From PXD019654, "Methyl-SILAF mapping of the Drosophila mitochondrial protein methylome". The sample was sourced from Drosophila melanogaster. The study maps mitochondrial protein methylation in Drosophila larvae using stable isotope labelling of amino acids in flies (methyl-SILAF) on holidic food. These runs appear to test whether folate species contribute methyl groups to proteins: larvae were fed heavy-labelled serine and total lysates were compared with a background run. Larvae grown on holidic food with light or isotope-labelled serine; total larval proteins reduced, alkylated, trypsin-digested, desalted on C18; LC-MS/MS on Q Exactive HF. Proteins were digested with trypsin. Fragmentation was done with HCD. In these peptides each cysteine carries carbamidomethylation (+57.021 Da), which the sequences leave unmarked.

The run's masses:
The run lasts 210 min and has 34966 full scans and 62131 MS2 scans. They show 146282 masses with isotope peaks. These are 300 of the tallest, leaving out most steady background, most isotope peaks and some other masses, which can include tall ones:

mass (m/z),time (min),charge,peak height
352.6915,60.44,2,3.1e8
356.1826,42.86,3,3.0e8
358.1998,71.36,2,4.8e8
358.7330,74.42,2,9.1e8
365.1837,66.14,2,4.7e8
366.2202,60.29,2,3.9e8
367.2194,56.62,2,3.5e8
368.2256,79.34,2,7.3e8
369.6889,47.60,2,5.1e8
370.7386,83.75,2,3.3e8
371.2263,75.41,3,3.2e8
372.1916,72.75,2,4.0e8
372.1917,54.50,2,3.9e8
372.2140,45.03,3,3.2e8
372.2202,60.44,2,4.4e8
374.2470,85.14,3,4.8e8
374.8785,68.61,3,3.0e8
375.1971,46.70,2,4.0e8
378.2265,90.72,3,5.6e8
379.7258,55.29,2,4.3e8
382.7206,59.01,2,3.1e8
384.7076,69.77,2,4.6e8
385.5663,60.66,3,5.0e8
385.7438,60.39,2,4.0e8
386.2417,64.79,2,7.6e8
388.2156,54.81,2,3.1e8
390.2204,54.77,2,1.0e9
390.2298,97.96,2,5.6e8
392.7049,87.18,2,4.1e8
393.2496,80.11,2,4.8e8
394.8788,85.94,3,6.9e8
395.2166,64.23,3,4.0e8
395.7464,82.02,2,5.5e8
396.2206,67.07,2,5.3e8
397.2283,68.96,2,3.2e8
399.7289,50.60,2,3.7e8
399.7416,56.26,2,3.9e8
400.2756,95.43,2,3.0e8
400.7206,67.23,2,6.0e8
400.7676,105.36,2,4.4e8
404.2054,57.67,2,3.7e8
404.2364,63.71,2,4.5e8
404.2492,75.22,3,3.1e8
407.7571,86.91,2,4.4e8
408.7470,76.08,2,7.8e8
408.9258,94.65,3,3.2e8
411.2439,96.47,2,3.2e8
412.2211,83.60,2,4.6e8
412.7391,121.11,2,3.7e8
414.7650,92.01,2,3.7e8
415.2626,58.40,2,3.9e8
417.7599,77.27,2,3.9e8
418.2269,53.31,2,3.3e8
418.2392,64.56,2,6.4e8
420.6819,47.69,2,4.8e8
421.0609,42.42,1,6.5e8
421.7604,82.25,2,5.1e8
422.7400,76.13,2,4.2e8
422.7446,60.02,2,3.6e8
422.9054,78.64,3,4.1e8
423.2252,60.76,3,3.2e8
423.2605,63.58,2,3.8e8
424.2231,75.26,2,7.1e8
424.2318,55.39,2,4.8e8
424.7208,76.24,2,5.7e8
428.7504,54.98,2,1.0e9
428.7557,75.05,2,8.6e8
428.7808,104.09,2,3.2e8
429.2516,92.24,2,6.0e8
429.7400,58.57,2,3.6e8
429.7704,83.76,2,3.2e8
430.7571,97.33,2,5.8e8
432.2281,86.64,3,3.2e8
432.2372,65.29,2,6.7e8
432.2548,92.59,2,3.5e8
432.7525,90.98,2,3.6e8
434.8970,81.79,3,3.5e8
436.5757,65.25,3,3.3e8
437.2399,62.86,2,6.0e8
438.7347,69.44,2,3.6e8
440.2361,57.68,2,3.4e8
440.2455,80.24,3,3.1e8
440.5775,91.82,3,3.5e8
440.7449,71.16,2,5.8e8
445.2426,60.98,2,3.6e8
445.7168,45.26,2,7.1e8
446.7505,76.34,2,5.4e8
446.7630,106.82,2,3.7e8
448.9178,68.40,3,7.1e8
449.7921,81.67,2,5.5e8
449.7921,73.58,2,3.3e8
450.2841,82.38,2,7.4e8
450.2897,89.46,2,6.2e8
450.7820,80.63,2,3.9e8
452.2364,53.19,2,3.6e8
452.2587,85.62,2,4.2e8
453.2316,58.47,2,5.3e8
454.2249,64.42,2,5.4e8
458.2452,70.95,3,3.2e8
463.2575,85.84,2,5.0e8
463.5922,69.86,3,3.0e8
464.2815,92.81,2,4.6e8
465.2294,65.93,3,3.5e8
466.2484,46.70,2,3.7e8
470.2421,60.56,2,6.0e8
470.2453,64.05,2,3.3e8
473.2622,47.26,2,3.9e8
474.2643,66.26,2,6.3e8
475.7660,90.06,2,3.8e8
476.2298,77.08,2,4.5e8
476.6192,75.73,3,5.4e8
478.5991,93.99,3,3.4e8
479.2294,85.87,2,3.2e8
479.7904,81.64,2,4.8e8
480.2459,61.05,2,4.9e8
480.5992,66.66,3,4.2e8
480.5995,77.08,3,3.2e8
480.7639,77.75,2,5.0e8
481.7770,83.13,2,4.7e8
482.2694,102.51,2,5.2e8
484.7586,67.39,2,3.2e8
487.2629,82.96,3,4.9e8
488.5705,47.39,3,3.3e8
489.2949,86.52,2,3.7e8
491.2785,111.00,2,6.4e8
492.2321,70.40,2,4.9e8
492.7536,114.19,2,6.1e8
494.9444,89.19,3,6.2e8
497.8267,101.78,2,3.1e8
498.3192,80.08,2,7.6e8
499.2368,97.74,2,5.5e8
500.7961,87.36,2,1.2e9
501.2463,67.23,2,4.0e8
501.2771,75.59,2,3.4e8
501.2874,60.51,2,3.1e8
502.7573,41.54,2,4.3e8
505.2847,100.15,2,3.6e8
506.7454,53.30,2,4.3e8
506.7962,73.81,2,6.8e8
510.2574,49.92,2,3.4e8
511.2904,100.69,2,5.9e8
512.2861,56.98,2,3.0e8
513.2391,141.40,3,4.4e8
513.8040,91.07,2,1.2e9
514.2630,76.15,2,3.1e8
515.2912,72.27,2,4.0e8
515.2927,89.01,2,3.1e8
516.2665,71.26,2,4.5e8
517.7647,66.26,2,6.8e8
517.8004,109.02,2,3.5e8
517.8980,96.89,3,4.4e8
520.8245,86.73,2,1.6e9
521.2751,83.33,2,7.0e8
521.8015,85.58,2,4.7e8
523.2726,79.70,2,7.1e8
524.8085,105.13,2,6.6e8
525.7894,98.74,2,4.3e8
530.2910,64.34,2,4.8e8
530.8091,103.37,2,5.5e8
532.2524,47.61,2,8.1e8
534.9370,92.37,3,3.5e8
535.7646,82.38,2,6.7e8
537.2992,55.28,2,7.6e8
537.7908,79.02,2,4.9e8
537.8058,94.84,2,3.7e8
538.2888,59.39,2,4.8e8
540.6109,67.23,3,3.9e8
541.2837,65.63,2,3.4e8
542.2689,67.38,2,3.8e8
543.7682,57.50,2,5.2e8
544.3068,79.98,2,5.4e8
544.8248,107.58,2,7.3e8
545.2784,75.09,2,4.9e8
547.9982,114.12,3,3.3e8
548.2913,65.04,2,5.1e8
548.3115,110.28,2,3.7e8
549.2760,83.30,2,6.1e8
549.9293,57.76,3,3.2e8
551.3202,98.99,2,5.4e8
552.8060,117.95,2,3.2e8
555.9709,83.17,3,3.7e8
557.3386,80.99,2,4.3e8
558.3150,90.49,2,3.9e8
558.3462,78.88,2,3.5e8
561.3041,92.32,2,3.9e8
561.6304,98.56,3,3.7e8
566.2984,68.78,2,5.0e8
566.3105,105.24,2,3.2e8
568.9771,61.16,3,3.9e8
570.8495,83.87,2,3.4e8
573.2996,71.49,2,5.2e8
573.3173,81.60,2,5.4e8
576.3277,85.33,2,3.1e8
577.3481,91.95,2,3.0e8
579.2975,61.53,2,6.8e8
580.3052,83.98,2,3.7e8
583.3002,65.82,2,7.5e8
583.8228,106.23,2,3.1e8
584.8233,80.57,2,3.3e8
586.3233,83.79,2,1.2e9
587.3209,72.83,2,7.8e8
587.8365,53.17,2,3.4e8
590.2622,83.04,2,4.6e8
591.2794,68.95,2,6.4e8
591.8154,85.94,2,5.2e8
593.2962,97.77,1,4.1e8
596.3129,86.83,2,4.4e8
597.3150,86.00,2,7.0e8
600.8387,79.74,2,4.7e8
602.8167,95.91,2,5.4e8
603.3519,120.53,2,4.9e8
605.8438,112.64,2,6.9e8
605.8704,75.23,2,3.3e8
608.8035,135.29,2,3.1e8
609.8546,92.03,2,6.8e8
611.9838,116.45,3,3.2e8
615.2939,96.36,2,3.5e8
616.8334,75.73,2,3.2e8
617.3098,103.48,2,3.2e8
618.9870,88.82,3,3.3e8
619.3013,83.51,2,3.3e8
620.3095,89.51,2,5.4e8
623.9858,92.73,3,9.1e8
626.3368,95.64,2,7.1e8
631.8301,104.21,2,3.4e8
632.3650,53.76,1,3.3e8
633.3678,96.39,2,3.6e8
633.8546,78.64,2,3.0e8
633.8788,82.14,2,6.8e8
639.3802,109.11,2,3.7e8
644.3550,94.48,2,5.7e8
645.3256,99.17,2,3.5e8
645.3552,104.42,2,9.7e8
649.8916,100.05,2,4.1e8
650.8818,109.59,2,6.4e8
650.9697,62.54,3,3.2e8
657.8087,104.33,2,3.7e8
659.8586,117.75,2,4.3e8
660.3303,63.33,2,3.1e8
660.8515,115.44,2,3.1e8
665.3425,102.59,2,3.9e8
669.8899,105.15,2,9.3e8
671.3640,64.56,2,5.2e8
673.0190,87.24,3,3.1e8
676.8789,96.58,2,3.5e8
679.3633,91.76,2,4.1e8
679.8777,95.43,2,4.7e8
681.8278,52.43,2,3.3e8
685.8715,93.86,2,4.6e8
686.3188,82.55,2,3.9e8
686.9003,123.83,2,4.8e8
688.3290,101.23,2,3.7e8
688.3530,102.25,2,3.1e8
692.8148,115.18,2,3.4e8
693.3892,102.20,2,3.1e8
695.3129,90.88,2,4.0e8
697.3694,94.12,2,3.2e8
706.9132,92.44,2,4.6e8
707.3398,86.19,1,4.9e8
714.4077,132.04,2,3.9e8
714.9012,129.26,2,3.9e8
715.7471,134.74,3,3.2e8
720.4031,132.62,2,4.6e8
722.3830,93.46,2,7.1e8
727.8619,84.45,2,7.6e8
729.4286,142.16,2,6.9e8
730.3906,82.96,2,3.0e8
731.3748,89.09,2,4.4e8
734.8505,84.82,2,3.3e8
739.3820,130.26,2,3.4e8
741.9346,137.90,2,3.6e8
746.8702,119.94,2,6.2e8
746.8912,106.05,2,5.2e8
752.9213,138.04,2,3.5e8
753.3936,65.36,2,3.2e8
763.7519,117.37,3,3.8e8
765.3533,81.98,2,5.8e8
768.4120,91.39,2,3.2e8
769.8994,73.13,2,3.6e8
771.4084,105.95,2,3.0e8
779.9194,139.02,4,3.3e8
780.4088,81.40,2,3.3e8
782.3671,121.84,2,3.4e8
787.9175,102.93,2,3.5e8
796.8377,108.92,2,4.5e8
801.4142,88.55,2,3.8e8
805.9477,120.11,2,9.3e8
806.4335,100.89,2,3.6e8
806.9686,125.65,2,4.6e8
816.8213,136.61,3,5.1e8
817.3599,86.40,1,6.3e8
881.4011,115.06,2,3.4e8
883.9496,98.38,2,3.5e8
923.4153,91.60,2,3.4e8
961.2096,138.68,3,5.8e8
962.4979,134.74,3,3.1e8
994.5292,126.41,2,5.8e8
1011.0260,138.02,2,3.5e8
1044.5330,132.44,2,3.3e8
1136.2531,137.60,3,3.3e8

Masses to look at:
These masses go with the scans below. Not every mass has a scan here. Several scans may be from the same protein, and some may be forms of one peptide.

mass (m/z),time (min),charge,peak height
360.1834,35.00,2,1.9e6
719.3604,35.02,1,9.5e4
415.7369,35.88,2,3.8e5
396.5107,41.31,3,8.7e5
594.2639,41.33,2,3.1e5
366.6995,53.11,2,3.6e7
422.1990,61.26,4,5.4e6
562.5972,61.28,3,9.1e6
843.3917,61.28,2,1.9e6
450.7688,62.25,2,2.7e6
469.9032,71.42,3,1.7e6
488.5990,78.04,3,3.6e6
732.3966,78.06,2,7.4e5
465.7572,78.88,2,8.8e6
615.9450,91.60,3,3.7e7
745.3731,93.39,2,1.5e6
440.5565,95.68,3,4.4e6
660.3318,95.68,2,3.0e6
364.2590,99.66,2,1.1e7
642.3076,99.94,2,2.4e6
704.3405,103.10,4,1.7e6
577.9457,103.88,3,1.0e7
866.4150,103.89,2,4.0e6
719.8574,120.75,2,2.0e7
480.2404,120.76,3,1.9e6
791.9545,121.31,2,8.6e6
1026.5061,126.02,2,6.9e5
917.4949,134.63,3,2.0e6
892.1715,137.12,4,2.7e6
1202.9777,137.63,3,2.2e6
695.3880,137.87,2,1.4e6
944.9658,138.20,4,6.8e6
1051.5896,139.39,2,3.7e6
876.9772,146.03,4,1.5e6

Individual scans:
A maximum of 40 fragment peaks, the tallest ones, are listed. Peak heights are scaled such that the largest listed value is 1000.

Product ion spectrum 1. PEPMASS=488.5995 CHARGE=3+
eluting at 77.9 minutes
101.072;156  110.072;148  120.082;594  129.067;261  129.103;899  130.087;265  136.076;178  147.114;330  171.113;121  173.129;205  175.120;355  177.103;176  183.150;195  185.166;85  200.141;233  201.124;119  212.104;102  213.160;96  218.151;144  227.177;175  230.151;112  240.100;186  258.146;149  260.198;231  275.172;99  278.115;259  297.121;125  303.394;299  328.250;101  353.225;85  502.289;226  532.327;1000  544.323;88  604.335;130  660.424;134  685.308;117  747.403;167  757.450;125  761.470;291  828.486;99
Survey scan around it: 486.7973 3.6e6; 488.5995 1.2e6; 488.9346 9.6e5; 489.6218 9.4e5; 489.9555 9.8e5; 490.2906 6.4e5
Top candidate: QQGFGGQTKPIFR
Certainty: near certain
Assigned peaks:
  101.07 a1
  120.08 immonium F
  175.12 y1
  240.10 b2-NH3
  297.12 b3-NH3
  502.29 y9²⁺
  532.33 y4
  604.34 y11²⁺
  660.42 y5
  685.31 b7-H2O
  761.47 y6

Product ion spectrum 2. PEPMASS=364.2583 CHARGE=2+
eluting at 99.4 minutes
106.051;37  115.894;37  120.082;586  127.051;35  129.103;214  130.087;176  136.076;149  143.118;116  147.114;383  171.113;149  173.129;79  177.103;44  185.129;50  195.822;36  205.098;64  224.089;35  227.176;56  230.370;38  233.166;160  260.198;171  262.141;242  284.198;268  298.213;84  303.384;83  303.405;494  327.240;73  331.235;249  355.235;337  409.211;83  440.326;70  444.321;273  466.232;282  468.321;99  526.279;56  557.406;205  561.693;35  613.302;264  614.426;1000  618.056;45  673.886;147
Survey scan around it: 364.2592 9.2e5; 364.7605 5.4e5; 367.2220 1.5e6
Top candidate: LGILAIK
Certainty: near certain
Assigned peaks:
  129.10 y1-H2O
  130.09 y1-NH3
  143.12 a2
  147.11 y1
  171.11 b2
  185.13 int(LA)
  227.18 int(IL)
  260.20 y2
  284.20 b3
  298.21 int(ILA)
  331.24 y3
  355.24 int(GILA)
  440.33 a5
  444.32 y4
  468.32 b5
  557.41 y5
  614.43 y6

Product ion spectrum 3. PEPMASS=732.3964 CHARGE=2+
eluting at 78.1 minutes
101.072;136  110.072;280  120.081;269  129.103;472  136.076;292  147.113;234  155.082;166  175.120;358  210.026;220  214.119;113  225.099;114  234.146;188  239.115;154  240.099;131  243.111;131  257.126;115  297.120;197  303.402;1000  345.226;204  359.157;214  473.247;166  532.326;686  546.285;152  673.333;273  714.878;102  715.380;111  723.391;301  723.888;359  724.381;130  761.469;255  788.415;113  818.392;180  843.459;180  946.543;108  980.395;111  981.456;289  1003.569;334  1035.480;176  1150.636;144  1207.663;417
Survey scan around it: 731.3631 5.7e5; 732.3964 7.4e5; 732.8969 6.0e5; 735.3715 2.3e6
The same neutral mass as scan 1, in a different charge state and at about the same time. Recurring here: that scan's y1, y4 and y6.
Top candidate: QQGFGGQTKPIFR
Certainty: near certain
Assigned peaks:
  101.07 a1
  120.08 immonium F
  175.12 y1
  239.12 b2-H2O
  240.10 b2-NH3
  243.11 int(GGQ)
  257.13 b2
  297.12 b3-NH3
  532.33 y4
  723.39 precursor-H2O²⁺
  723.89 precursor-NH3²⁺
  761.47 y6
  946.54 y8
  1003.57 y9
  1150.64 y10
  1207.66 y11

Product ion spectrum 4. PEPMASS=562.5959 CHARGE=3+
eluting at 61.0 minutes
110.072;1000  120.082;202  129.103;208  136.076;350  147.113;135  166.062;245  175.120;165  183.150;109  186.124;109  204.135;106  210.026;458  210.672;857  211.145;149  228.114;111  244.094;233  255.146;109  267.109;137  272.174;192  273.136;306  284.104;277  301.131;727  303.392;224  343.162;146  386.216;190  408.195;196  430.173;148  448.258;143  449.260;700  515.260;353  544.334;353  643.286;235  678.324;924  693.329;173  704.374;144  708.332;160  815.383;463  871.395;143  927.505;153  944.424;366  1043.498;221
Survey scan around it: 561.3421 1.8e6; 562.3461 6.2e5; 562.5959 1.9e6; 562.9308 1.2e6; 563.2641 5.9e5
Top candidate: YHENVVEHYENPR
Certainty: near certain
Assigned peaks:
  110.07 immonium H
  136.08 immonium Y
  175.12 y1
  244.09 int(EN)
  255.15 y2-NH3
  267.11 int(HE)
  272.17 y2
  273.14 a2
  301.13 b2
  343.16 int(ENV)
  386.22 y3
  408.20 y6²⁺
  430.17 b3
  515.26 y4
  643.29 b5
  678.32 y5
  693.33 y11²⁺
  815.38 y6
  871.40 b7
  944.42 y7
  1043.50 y8

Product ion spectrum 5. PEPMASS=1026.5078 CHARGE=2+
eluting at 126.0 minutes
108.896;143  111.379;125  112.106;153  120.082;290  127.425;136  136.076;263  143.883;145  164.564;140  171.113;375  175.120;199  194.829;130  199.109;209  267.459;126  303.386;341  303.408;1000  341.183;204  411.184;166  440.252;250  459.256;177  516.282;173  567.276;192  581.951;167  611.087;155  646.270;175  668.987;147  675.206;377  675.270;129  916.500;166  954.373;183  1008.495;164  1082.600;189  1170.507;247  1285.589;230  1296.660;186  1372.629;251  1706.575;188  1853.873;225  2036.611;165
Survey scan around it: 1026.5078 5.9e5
Top candidate: TPPDGVISNYGDFCAGLLR
Certainty: very likely
Assigned peaks:
  120.08 immonium F
  136.08 immonium Y
  171.11 a2
  175.12 y1
  199.11 b2
  411.18 b4
  567.28 b6
  1008.50 y9
  1285.59 y11
  1372.63 y12
  1853.87 y17

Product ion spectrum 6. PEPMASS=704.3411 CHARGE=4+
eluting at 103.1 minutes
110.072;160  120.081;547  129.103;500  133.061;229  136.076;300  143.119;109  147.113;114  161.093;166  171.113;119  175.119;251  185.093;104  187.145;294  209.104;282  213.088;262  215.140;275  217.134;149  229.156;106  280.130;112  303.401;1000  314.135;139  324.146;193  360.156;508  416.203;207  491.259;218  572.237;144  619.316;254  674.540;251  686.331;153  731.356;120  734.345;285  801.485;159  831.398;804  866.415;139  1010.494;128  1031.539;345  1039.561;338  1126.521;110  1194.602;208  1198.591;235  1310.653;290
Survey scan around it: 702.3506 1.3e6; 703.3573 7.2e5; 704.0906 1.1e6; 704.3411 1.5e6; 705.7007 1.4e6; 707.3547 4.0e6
Top candidate: WHKEPIQEYVPFDPDTPDQSASAR via the M+1 peak
Certainty: very likely
Assigned peaks:
  110.07 immonium H
  120.08 immonium F
  136.08 immonium Y
  175.12 y1
  314.14 int(PDT)
  324.15 b2
  360.16 int(PFD)
  416.20 y8²⁺
  491.26 y5
  572.24 int(PFDPD)
  619.32 y6
  734.35 y7
  831.40 y8
  1126.52 y11-H2O
  1310.65 b10

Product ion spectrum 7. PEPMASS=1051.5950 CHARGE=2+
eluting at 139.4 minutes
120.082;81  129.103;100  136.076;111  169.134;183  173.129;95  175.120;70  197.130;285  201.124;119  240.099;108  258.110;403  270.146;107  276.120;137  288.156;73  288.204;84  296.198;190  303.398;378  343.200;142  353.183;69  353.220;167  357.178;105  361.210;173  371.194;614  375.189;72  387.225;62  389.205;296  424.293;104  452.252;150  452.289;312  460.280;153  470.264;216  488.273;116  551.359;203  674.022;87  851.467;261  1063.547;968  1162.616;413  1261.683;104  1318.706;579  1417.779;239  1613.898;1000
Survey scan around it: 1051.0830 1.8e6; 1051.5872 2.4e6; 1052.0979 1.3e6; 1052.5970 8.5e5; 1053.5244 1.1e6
Top candidate: TSSIVPVVGVVPDFSLSELR via the M+1 peak
Certainty: very likely
Assigned peaks:
  120.08 immonium F
  169.13 int(VP-CO)
  173.13 int(SI-CO)
  175.12 y1
  197.13 int(VP)
  201.12 int(SI)
  258.11 b3-H2O
  270.15 int(SSI-H2O)
  276.12 b3
  288.16 int(SSI)
  288.20 y2
  296.20 int(VPV)
  353.22 int(PVVG)
  361.21 a4
  371.19 b4-H2O
  387.23 int(SSIV)
  389.21 b4
  452.29 int(PVVGV)
  460.28 a5
  470.26 b5-H2O
  488.27 b5
  551.36 int(PVVGVV)
  851.47 y7
  1063.55 y9
  1162.62 y10
  1261.68 y11
  1318.71 y12
  1417.78 y13
  1613.90 y15

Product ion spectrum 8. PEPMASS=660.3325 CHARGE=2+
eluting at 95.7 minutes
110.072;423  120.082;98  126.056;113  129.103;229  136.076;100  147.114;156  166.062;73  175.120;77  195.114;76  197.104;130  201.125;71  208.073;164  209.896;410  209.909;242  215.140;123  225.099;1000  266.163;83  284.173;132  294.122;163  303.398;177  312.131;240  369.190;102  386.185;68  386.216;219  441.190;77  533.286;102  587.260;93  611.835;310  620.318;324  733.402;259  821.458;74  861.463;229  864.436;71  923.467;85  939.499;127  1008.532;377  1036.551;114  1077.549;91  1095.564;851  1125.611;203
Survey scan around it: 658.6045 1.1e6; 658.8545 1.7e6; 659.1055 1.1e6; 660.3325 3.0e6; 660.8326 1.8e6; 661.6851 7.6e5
Top candidate: SHSFQISFPGGR
Certainty: near certain
Assigned peaks:
  110.07 immonium H
  120.08 immonium F
  175.12 y1
  197.10 a2
  201.13 int(IS)
  225.10 b2
  294.12 b3-H2O
  312.13 b3
  369.19 y4-NH3
  386.22 y4
  441.19 b4-H2O
  533.29 y5
  587.26 b5
  620.32 y6
  733.40 y7
  861.46 y8
  1008.53 y9
  1077.55 y10-H2O
  1095.56 y10

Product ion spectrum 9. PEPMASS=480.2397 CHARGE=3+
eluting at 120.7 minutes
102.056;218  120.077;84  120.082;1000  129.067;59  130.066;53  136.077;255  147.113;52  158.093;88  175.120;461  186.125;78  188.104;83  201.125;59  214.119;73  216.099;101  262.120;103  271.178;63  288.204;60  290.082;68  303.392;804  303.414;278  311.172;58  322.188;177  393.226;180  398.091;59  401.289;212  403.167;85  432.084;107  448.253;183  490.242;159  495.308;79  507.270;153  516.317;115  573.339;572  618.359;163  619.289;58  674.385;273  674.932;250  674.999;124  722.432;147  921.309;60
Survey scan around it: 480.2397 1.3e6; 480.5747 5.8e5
Top candidate: NTLCEFTGDILR
Certainty: near certain
Assigned peaks:
  102.06 immonium E
  120.08 immonium F
  158.09 y1-NH3
  175.12 y1
  188.10 a2
  216.10 b2
  271.18 y2-NH3
  288.20 y2
  290.08 int(CE)
  311.17 b3-H2O
  401.29 y3
  403.17 int(LCE)
  516.32 y4
  573.34 y5
  674.39 y6

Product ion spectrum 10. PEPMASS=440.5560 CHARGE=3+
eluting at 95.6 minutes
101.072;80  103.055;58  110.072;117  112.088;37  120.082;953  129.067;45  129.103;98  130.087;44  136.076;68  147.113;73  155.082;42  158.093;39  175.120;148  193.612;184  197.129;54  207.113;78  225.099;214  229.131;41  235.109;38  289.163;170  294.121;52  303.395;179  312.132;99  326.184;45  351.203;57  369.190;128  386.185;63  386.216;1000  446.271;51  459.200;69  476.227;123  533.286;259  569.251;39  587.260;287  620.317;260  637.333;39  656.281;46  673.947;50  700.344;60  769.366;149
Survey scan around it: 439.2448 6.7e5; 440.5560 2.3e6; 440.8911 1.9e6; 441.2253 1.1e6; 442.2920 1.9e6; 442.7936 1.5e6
The same neutral mass as scan 8, at another charge and at about the same time. Shared peaks include scan 8's b2, b3, b5, y1, y4, y5 and y6.
Top candidate: SHSFQISFPGGR
Certainty: near certain
Assigned peaks:
  101.07 immonium Q
  110.07 immonium H
  112.09 immonium R-NH3
  120.08 immonium F
  155.08 int(PG)
  158.09 y1-NH3
  175.12 y1
  193.61 y4²⁺
  207.11 int(SF-CO)
  225.10 b2
  235.11 int(SF)
  289.16 y3
  294.12 b3-H2O
  312.13 b3
  369.19 y4-NH3
  386.22 y4
  459.20 b4
  533.29 y5
  569.25 b5-H2O
  587.26 b5
  620.32 y6
  700.34 b6
  769.37 b7-H2O

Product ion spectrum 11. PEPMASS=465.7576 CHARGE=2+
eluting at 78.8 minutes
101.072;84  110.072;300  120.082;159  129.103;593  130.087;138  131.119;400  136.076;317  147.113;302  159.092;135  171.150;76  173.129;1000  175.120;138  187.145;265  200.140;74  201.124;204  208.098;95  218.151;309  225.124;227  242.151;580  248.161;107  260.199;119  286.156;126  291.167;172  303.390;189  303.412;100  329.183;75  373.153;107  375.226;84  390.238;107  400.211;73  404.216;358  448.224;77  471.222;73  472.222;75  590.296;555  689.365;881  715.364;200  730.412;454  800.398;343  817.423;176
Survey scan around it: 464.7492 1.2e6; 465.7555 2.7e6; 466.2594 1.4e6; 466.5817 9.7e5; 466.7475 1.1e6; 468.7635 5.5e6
Top candidate: IQVWGEAK
Certainty: near certain
Assigned peaks:
  101.07 immonium Q
  129.10 y1-H2O
  130.09 y1-NH3
  147.11 y1
  159.09 immonium W
  200.14 y2-H2O
  201.12 y2-NH3
  218.15 y2
  225.12 b2-NH3
  242.15 b2
  286.16 int(VW)
  329.18 y3-H2O
  373.15 int(WGE)
  400.21 y7-H2O²⁺
  404.22 y4
  472.22 int(VWGE)
  590.30 y5
  689.37 y6
  800.40 y7-NH3
  817.42 y7

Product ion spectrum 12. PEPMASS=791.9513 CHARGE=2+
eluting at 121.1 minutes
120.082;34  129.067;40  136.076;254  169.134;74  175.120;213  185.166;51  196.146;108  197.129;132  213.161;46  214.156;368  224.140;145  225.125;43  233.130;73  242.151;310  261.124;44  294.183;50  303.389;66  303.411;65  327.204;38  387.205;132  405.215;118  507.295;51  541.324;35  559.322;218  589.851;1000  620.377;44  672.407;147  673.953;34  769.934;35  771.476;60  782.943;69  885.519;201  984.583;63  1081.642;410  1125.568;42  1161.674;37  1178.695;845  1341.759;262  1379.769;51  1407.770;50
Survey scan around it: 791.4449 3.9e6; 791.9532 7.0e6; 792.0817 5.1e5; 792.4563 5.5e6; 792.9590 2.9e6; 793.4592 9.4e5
Top candidate: QIYPPVNVLPSLSR
Certainty: very likely
Assigned peaks:
  136.08 immonium Y
  169.13 int(PV-CO)
  175.12 y1
  185.17 int(VL-CO)
  197.13 int(PV)
  213.16 int(VL)
  214.16 a2
  224.14 b2-H2O
  225.13 b2-NH3
  233.13 int(YP-CO)
  242.15 b2
  261.12 int(YP)
  294.18 int(PPV)
  327.20 int(NVL)
  387.21 b3-H2O
  405.22 b3
  507.30 int(PPVNV)
  541.32 y10²⁺
  559.32 y5
  589.85 y11²⁺
  620.38 int(PPVNVL)
  672.41 y6
  771.48 y7
  782.94 precursor-H2O²⁺
  885.52 y8
  984.58 y9
  1081.64 y10
  1161.67 y11-NH3
  1178.70 y11
  1341.76 y12

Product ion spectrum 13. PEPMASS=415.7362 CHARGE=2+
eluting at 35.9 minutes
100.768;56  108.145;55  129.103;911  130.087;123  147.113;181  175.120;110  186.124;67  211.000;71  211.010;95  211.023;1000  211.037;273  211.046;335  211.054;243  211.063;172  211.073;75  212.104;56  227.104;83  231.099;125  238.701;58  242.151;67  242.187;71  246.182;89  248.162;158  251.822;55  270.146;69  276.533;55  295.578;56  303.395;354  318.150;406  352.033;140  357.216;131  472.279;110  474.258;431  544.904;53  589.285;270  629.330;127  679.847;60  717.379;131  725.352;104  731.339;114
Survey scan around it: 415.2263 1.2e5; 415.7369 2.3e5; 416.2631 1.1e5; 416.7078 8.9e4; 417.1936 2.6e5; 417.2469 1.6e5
Top candidate: IKDEPTK
Certainty: very likely
Assigned peaks:
  129.10 y1-H2O
  130.09 y1-NH3
  147.11 y1
  242.19 b2
  248.16 y2
  357.22 b3
  474.26 y4
  589.29 y5
  717.38 y6

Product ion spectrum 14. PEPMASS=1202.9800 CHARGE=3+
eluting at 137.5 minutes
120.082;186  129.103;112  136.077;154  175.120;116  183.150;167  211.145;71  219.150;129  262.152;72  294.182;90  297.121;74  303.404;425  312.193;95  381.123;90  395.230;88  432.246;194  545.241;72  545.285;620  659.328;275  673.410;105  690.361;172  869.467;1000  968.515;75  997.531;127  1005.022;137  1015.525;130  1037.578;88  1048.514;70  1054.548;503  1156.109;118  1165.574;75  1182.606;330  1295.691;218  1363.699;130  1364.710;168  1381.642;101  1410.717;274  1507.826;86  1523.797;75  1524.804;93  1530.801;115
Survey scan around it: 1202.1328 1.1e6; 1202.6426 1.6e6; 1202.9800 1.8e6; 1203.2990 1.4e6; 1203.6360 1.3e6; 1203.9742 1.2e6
Top candidate: VFNGSGKPIDKGPPILAEDFLDIQGQPINPWSR via the M+1 peak
Certainty: very likely
Assigned peaks:
  120.08 immonium F
  175.12 y1
  183.15 int(PI-CO)
  211.15 int(PI)
  219.15 a2
  262.15 y2
  545.24 b6-NH3
  545.29 y4
  659.33 y5
  690.36 b7
  869.47 y7
  968.52 b19²⁺
  997.53 y8
  1015.53 b10
  1054.55 y9
  1156.11 b22²⁺
  1165.57 y10-NH3
  1182.61 y10
  1295.69 y11
  1410.72 y12
  1507.83 b15
  1523.80 y13
  1524.80 y13 13C

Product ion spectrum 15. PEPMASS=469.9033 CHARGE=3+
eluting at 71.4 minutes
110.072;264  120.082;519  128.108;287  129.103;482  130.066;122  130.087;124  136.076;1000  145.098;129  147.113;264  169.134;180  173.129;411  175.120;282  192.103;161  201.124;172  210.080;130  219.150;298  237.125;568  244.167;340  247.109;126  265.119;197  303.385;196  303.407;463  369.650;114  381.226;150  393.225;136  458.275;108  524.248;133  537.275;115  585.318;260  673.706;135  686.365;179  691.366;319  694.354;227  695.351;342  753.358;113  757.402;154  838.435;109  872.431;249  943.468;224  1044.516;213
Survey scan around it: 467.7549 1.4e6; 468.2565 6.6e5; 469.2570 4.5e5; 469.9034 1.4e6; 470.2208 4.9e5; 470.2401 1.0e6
Top candidate: VTYTADATGFHPK
Certainty: near certain
Assigned peaks:
  110.07 immonium H
  120.08 immonium F
  129.10 y1-H2O
  130.09 y1-NH3
  136.08 immonium Y
  147.11 y1
  173.13 a2
  201.12 b2
  237.13 int(TY-CO)
  244.17 y2
  247.11 int(TY-H2O)
  265.12 int(TY)
  381.23 y3
  585.32 y5
  686.37 y6
  757.40 y7
  872.43 y8
  943.47 y9
  1044.52 y10

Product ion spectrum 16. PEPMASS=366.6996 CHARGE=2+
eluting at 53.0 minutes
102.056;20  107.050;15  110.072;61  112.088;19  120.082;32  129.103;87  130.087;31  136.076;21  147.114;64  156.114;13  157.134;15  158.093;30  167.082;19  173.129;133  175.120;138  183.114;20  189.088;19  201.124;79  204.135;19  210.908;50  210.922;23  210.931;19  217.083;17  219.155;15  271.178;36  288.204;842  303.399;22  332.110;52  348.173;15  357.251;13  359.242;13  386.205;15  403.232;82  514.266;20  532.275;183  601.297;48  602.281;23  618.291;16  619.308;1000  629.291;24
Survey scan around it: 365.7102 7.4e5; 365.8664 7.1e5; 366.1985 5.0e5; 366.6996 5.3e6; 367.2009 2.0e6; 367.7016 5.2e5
Top candidate: LSANEAK
Certainty: toss-up
Competing matches: ISGEAQK - long shot
More than one peptide fits the precursor and some of the fragments.
Assigned peaks, taking the likeliest candidate:
  102.06 immonium E
  129.10 y1-H2O
  130.09 y1-NH3
  147.11 y1
  173.13 a2
  183.11 b2-H2O
  201.12 b2
  386.21 b4
  514.27 y5-H2O
  532.28 y5
  601.30 y6-H2O
  602.28 y6-NH3
  619.31 y6

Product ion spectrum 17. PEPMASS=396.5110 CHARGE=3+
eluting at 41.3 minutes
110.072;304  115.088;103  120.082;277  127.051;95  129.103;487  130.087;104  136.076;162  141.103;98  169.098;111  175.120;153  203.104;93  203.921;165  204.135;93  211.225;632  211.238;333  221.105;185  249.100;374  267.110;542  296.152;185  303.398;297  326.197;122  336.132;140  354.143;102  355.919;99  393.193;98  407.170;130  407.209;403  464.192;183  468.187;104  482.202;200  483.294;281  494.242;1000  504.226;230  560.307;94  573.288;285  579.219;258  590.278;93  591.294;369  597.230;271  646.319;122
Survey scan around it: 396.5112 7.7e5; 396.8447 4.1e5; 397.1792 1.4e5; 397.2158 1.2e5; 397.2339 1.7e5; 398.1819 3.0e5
Top candidate: EHSAGDPSMRT
Certainty: near certain
Assigned peaks:
  110.07 immonium H
  249.10 b2-H2O
  267.11 b2
  296.15 y5²⁺
  336.13 b3-H2O
  354.14 b3
  407.17 b4-H2O
  407.21 y3
  464.19 b5-H2O
  482.20 b5
  494.24 y4
  573.29 y5-H2O
  579.22 b6-H2O
  591.29 y5
  597.23 b6

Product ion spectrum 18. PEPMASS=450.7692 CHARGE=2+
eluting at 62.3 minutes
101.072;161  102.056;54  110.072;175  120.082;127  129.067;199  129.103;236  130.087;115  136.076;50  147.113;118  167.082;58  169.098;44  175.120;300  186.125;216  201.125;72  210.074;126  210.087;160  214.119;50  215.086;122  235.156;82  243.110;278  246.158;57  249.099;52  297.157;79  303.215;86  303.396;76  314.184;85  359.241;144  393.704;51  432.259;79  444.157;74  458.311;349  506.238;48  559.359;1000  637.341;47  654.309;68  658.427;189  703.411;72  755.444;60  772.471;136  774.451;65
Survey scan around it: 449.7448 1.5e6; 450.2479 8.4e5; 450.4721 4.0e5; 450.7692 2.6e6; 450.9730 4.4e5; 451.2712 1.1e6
Top candidate: GANVTVIAR
Certainty: near certain
Assigned peaks:
  101.07 a2
  129.07 b2
  175.12 y1
  186.13 int(NV-CO)
  201.13 int(VT)
  214.12 int(NV)
  243.11 b3
  246.16 y2
  359.24 y3
  458.31 y4
  559.36 y5
  658.43 y6
  755.44 y7-NH3
  772.47 y7

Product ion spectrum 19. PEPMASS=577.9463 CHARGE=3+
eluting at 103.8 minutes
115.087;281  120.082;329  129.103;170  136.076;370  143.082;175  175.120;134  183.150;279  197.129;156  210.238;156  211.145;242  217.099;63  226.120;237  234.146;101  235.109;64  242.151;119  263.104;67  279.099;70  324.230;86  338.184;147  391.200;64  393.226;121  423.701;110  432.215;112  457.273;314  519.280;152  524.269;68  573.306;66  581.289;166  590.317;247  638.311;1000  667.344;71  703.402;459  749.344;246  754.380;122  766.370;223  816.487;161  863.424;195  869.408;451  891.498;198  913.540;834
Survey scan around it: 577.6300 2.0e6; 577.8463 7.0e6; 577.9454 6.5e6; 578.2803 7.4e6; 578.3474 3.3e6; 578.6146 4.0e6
Top candidate: KFDSLYDPQGGMAFR
Certainty: near certain
Assigned peaks:
  120.08 immonium F
  136.08 immonium Y
  175.12 y1
  226.12 int(PQ)
  235.11 int(FD-CO)
  263.10 int(FD)
  279.10 int(YD)
  391.20 b3
  393.23 y3
  423.70 y8-NH3²⁺
  432.22 y8²⁺
  524.27 y4
  573.31 b5-H2O
  581.29 y5
  638.31 y6
  749.34 y7-NH3
  754.38 b6
  766.37 y7
  863.42 y8
  869.41 b7
Looks chimeric with: AAVPLLAGVESK, charge 2, m/z 577.85; its peaks: b2 143.08, y2 234.15, b3 242.15, y5 519.28, y6 590.32, y7 703.40, y8 816.49, y9 913.54

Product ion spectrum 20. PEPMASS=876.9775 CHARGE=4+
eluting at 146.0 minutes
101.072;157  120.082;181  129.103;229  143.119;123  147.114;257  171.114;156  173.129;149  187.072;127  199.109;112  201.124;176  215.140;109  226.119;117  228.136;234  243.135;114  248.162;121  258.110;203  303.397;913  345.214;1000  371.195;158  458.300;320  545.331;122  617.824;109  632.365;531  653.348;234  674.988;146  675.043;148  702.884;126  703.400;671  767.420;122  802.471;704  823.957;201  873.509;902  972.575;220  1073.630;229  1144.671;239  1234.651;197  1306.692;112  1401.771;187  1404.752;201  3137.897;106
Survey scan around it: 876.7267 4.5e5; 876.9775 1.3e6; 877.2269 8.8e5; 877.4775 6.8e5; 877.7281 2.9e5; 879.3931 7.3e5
Top candidate: AKEALQHLDEVAVQLEQSLGEAATVAVASSLPTK via the M+1 peak
Certainty: very likely
Assigned peaks:
  101.07 immonium Q
  129.10 y1-H2O
  143.12 int(VA-CO)
  147.11 y1
  171.11 int(VA)
  173.13 int(SL-CO)
  187.07 int(GE)
  199.11 int(PT)
  201.12 int(SL)
  215.14 int(LE-CO)
  228.14 int(VQ)
  243.14 int(LE)
  248.16 y2
  258.11 int(EQ)
  345.21 y3
  371.20 int(QLE)
  458.30 y4
  545.33 y5
  617.82 b11²⁺
  632.37 y6
  653.35 b12²⁺
  702.88 b13²⁺
  703.40 y7
  802.47 y8
  873.51 y9
  972.58 y10
  1073.63 y11
  1144.67 y12
  1234.65 b11
  1401.77 y15
  1404.75 b13

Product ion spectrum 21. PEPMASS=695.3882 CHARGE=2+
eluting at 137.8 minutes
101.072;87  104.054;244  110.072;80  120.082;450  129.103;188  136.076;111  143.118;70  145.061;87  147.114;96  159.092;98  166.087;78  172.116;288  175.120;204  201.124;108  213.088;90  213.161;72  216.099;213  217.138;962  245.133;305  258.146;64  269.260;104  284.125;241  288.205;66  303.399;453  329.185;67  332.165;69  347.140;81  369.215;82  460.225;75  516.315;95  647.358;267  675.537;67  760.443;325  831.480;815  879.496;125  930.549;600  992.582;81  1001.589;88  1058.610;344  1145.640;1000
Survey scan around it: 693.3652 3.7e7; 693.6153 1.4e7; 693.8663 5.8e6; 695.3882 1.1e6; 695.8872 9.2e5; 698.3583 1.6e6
Top candidate: MLSGAVALMEVIR
Certainty: near certain
Assigned peaks:
  104.05 immonium M
  145.06 int(SG)
  175.12 y1
  201.12 int(LS)
  213.16 int(VI)
  216.10 int(SGA)
  217.14 a2
  245.13 b2
  258.15 int(LSG)
  288.21 y2
  329.19 int(LSGA)
  332.17 b3
  460.23 b5
  516.32 y4
  647.36 y5
  760.44 y6
  831.48 y7
  930.55 y8
  1001.59 y9
  1058.61 y10
  1145.64 y11

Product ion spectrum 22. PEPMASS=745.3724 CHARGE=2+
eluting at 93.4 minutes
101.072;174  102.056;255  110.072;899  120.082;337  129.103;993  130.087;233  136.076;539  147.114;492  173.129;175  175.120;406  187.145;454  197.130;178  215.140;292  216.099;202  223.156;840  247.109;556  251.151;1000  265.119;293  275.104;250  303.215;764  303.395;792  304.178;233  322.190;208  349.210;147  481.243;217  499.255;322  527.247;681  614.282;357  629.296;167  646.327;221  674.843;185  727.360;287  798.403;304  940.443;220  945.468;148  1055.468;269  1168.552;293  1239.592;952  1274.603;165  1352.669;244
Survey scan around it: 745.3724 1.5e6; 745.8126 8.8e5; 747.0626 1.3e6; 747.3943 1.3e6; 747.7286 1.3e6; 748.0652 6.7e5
Top candidate: HLALDMYMPDKR
Certainty: near certain
Assigned peaks:
  110.07 immonium H
  136.08 immonium Y
  175.12 y1
  223.16 a2
  251.15 b2
  303.22 y2
  304.18 b3-H2O
  322.19 b3
  940.44 y7
  1055.47 y8
  1168.55 y9
  1239.59 y10
  1352.67 y11

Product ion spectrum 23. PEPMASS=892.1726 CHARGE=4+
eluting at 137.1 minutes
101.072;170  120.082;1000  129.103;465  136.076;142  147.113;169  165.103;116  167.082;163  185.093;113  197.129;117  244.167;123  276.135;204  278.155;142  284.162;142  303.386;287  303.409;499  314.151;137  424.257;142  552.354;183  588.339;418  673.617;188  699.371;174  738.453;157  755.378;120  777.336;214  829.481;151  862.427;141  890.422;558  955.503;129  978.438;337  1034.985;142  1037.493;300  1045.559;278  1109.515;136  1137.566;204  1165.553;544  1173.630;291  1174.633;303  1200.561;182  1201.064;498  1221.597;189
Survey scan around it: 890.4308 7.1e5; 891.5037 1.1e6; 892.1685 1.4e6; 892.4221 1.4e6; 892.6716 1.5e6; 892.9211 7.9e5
Top candidate: FRCPESLFQPSFLGMESCGIHETVYNSIMK via the M+1 peak
Certainty: very likely
Assigned peaks:
  101.07 immonium Q
  120.08 immonium F
  129.10 y1-H2O
  136.08 immonium Y
  147.11 y1
  167.08 int(PS-H2O)
  185.09 int(PS)
  276.14 int(FQ)
  278.16 y2
  755.38 y6
  777.34 b6
  862.43 a7
  890.42 b7
  955.50 y8
  978.44 y17²⁺
  1034.99 y18²⁺
  1037.49 b8
  1165.55 b9
  1200.56 y21²⁺
  1201.06 y21²⁺ 13C
  1221.60 y10

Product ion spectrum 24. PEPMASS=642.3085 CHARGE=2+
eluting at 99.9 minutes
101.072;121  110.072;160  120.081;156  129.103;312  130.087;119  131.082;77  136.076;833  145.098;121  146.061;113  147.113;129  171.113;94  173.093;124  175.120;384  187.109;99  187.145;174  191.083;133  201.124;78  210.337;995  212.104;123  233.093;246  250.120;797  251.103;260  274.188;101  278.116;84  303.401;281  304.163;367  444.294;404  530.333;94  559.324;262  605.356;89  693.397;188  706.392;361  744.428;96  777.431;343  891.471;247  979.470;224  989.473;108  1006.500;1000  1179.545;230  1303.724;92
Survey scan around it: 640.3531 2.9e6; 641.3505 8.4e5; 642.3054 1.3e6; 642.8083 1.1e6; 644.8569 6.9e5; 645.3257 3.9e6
Top candidate: not identified

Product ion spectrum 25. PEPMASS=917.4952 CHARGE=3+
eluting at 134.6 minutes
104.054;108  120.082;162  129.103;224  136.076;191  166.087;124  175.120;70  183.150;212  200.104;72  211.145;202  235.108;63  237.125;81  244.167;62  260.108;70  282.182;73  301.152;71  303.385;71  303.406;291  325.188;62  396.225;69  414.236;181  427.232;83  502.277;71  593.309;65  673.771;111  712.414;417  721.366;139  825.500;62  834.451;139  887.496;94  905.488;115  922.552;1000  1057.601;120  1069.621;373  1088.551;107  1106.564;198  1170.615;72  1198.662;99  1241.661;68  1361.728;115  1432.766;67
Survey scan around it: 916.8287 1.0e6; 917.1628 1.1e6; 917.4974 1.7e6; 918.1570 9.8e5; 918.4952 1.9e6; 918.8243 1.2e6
Top candidate: AIEHAAQLASDPLAYEFPLPLAQQR via the M+1 peak
Certainty: very likely
Assigned peaks:
  120.08 immonium F
  136.08 immonium Y
  175.12 y1
  183.15 int(PL-CO)
  200.10 int(AQ)
  211.15 int(PL)
  235.11 int(AY)
  282.18 int(PLA)
  502.28 y4
  593.31 b6
  712.41 y6
  721.37 b7
  825.50 y7
  834.45 b8
  905.49 b9
  922.55 y8
  1069.62 y9
  1198.66 y10
  1361.73 y11
  1432.77 y12

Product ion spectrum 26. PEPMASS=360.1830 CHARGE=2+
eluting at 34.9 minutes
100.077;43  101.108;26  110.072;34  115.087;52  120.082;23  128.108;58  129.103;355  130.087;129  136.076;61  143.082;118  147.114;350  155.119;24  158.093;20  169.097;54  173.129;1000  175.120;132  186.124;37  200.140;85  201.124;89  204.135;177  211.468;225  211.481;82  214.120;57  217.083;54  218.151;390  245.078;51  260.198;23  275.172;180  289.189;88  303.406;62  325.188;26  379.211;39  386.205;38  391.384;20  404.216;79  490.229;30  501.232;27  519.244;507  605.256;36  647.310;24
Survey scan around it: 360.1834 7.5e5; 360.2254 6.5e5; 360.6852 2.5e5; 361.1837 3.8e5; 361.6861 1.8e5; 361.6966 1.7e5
Top candidate: SIDEAGK
Certainty: near certain
Assigned peaks:
  101.11 immonium K
  129.10 y1-H2O
  130.09 y1-NH3
  147.11 y1
  173.13 a2
  186.12 y2-H2O
  201.12 b2
  204.14 y2
  217.08 int(DE-CO)
  245.08 int(DE)
  275.17 y3
  386.21 y4-H2O
  404.22 y4
  501.23 y5-H2O
  519.24 y5

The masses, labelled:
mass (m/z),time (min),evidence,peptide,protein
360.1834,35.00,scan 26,SIDEAGK,IscU
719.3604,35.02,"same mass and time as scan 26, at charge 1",SIDEAGK,IscU
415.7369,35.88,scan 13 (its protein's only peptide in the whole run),IKDEPTK,Rab3-GAP (rests on one peptide)
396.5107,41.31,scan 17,EHSAGDPSMRT,LP09908p (Q9VY79)
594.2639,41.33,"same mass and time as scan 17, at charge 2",EHSAGDPSMRT,LP09908p (Q9VY79)
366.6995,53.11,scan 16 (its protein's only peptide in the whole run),LSANEAK (uncertain),"Uncharacterized protein, isoform T (M9PDW8), if the peptide is right (rests on one peptide)"
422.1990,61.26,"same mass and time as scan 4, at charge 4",YHENVVEHYENPR,IscU
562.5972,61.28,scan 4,YHENVVEHYENPR,IscU
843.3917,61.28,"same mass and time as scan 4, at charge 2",YHENVVEHYENPR,IscU
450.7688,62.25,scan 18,GANVTVIAR,Kdsr
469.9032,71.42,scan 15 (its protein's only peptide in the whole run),VTYTADATGFHPK,Cpr60D (rests on one peptide)
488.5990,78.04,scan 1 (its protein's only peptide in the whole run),QQGFGGQTKPIFR,IP15820p (Q29QX9) (rests on one peptide)
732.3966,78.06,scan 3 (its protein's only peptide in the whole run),QQGFGGQTKPIFR,IP15820p (Q29QX9) (rests on one peptide)
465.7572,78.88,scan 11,IQVWGEAK,LP09908p (Q9VY79)
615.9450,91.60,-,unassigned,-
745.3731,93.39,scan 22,HLALDMYMPDKR,RpL9
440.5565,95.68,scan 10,SHSFQISFPGGR,LP09908p (Q9VY79)
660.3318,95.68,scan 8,SHSFQISFPGGR,LP09908p (Q9VY79)
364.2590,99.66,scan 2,LGILAIK,CG13601
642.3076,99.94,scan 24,unassigned,-
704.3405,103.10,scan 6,WHKEPIQEYVPFDPDTPDQSASAR via the M+1 peak,CG13601
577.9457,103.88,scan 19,KFDSLYDPQGGMAFR,CG13601
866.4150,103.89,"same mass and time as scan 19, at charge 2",KFDSLYDPQGGMAFR,CG13601
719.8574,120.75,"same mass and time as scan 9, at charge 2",NTLCEFTGDILR,Vha55
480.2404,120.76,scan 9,NTLCEFTGDILR,Vha55
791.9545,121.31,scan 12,QIYPPVNVLPSLSR,Vha55
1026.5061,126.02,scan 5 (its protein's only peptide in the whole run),TPPDGVISNYGDFCAGLLR,Tcs4 (rests on one peptide)
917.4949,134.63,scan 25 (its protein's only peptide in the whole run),AIEHAAQLASDPLAYEFPLPLAQQR via the M+1 peak,Tcs4 (rests on one peptide)
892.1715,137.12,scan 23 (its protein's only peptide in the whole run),FRCPESLFQPSFLGMESCGIHETVYNSIMK via the M+1 peak,Act87E (or a close relative) (rests on one peptide)
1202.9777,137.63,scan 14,VFNGSGKPIDKGPPILAEDFLDIQGQPINPWSR via the M+1 peak,Vha55
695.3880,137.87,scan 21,MLSGAVALMEVIR,Kdsr
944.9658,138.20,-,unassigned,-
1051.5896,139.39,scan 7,TSSIVPVVGVVPDFSLSELR via the M+1 peak,LP09908p (Q9VY79)
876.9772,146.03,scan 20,AKEALQHLDEVAVQLEQSLGEAATVAVASSLPTK via the M+1 peak,CG13601

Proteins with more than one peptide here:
- Scans 2, 6, 19 and 20: 4 peptides of Putative OPA3-like protein CG13603 (CG13601, Q9VCG3). These scans cover residues 11-17, 159-182, 186-200 and 218-251 of its 255 residues.
- Scans 4 and 26: 2 peptides of Iron-sulfur cluster assembly enzyme IscU (IscU, Q9VHK6). These scans cover residues 26-38 and 104-110 of its 154 residues.
- Scans 5 and 25: 2 peptides of Probable tRNA N6-adenosine threonylcarbamoyltransferase, mitochondrial (Tcs4, Q9VWD6). These scans cover residues 214-238 and 264-282 of its 409 residues.
- Scans 7, 8, 10, 11 and 17: 4 peptides of LP09908p (Dmel\CG11095, Q9VY79). These scans cover residues 112-123, 150-157, 164-183 and 273-283 of its 283 residues.
- Scans 9, 12 and 14: 3 peptides of V-type proton ATPase subunit B (Vha55, P31409). These scans cover residues 88-99, 110-142 and 367-380 of its 490 residues.
- Scans 18 and 21: 2 peptides of 3-dehydrosphinganine reductase (Kdsr, Q9VBU5). These scans cover residues 59-67 and 71-83 of its 336 residues.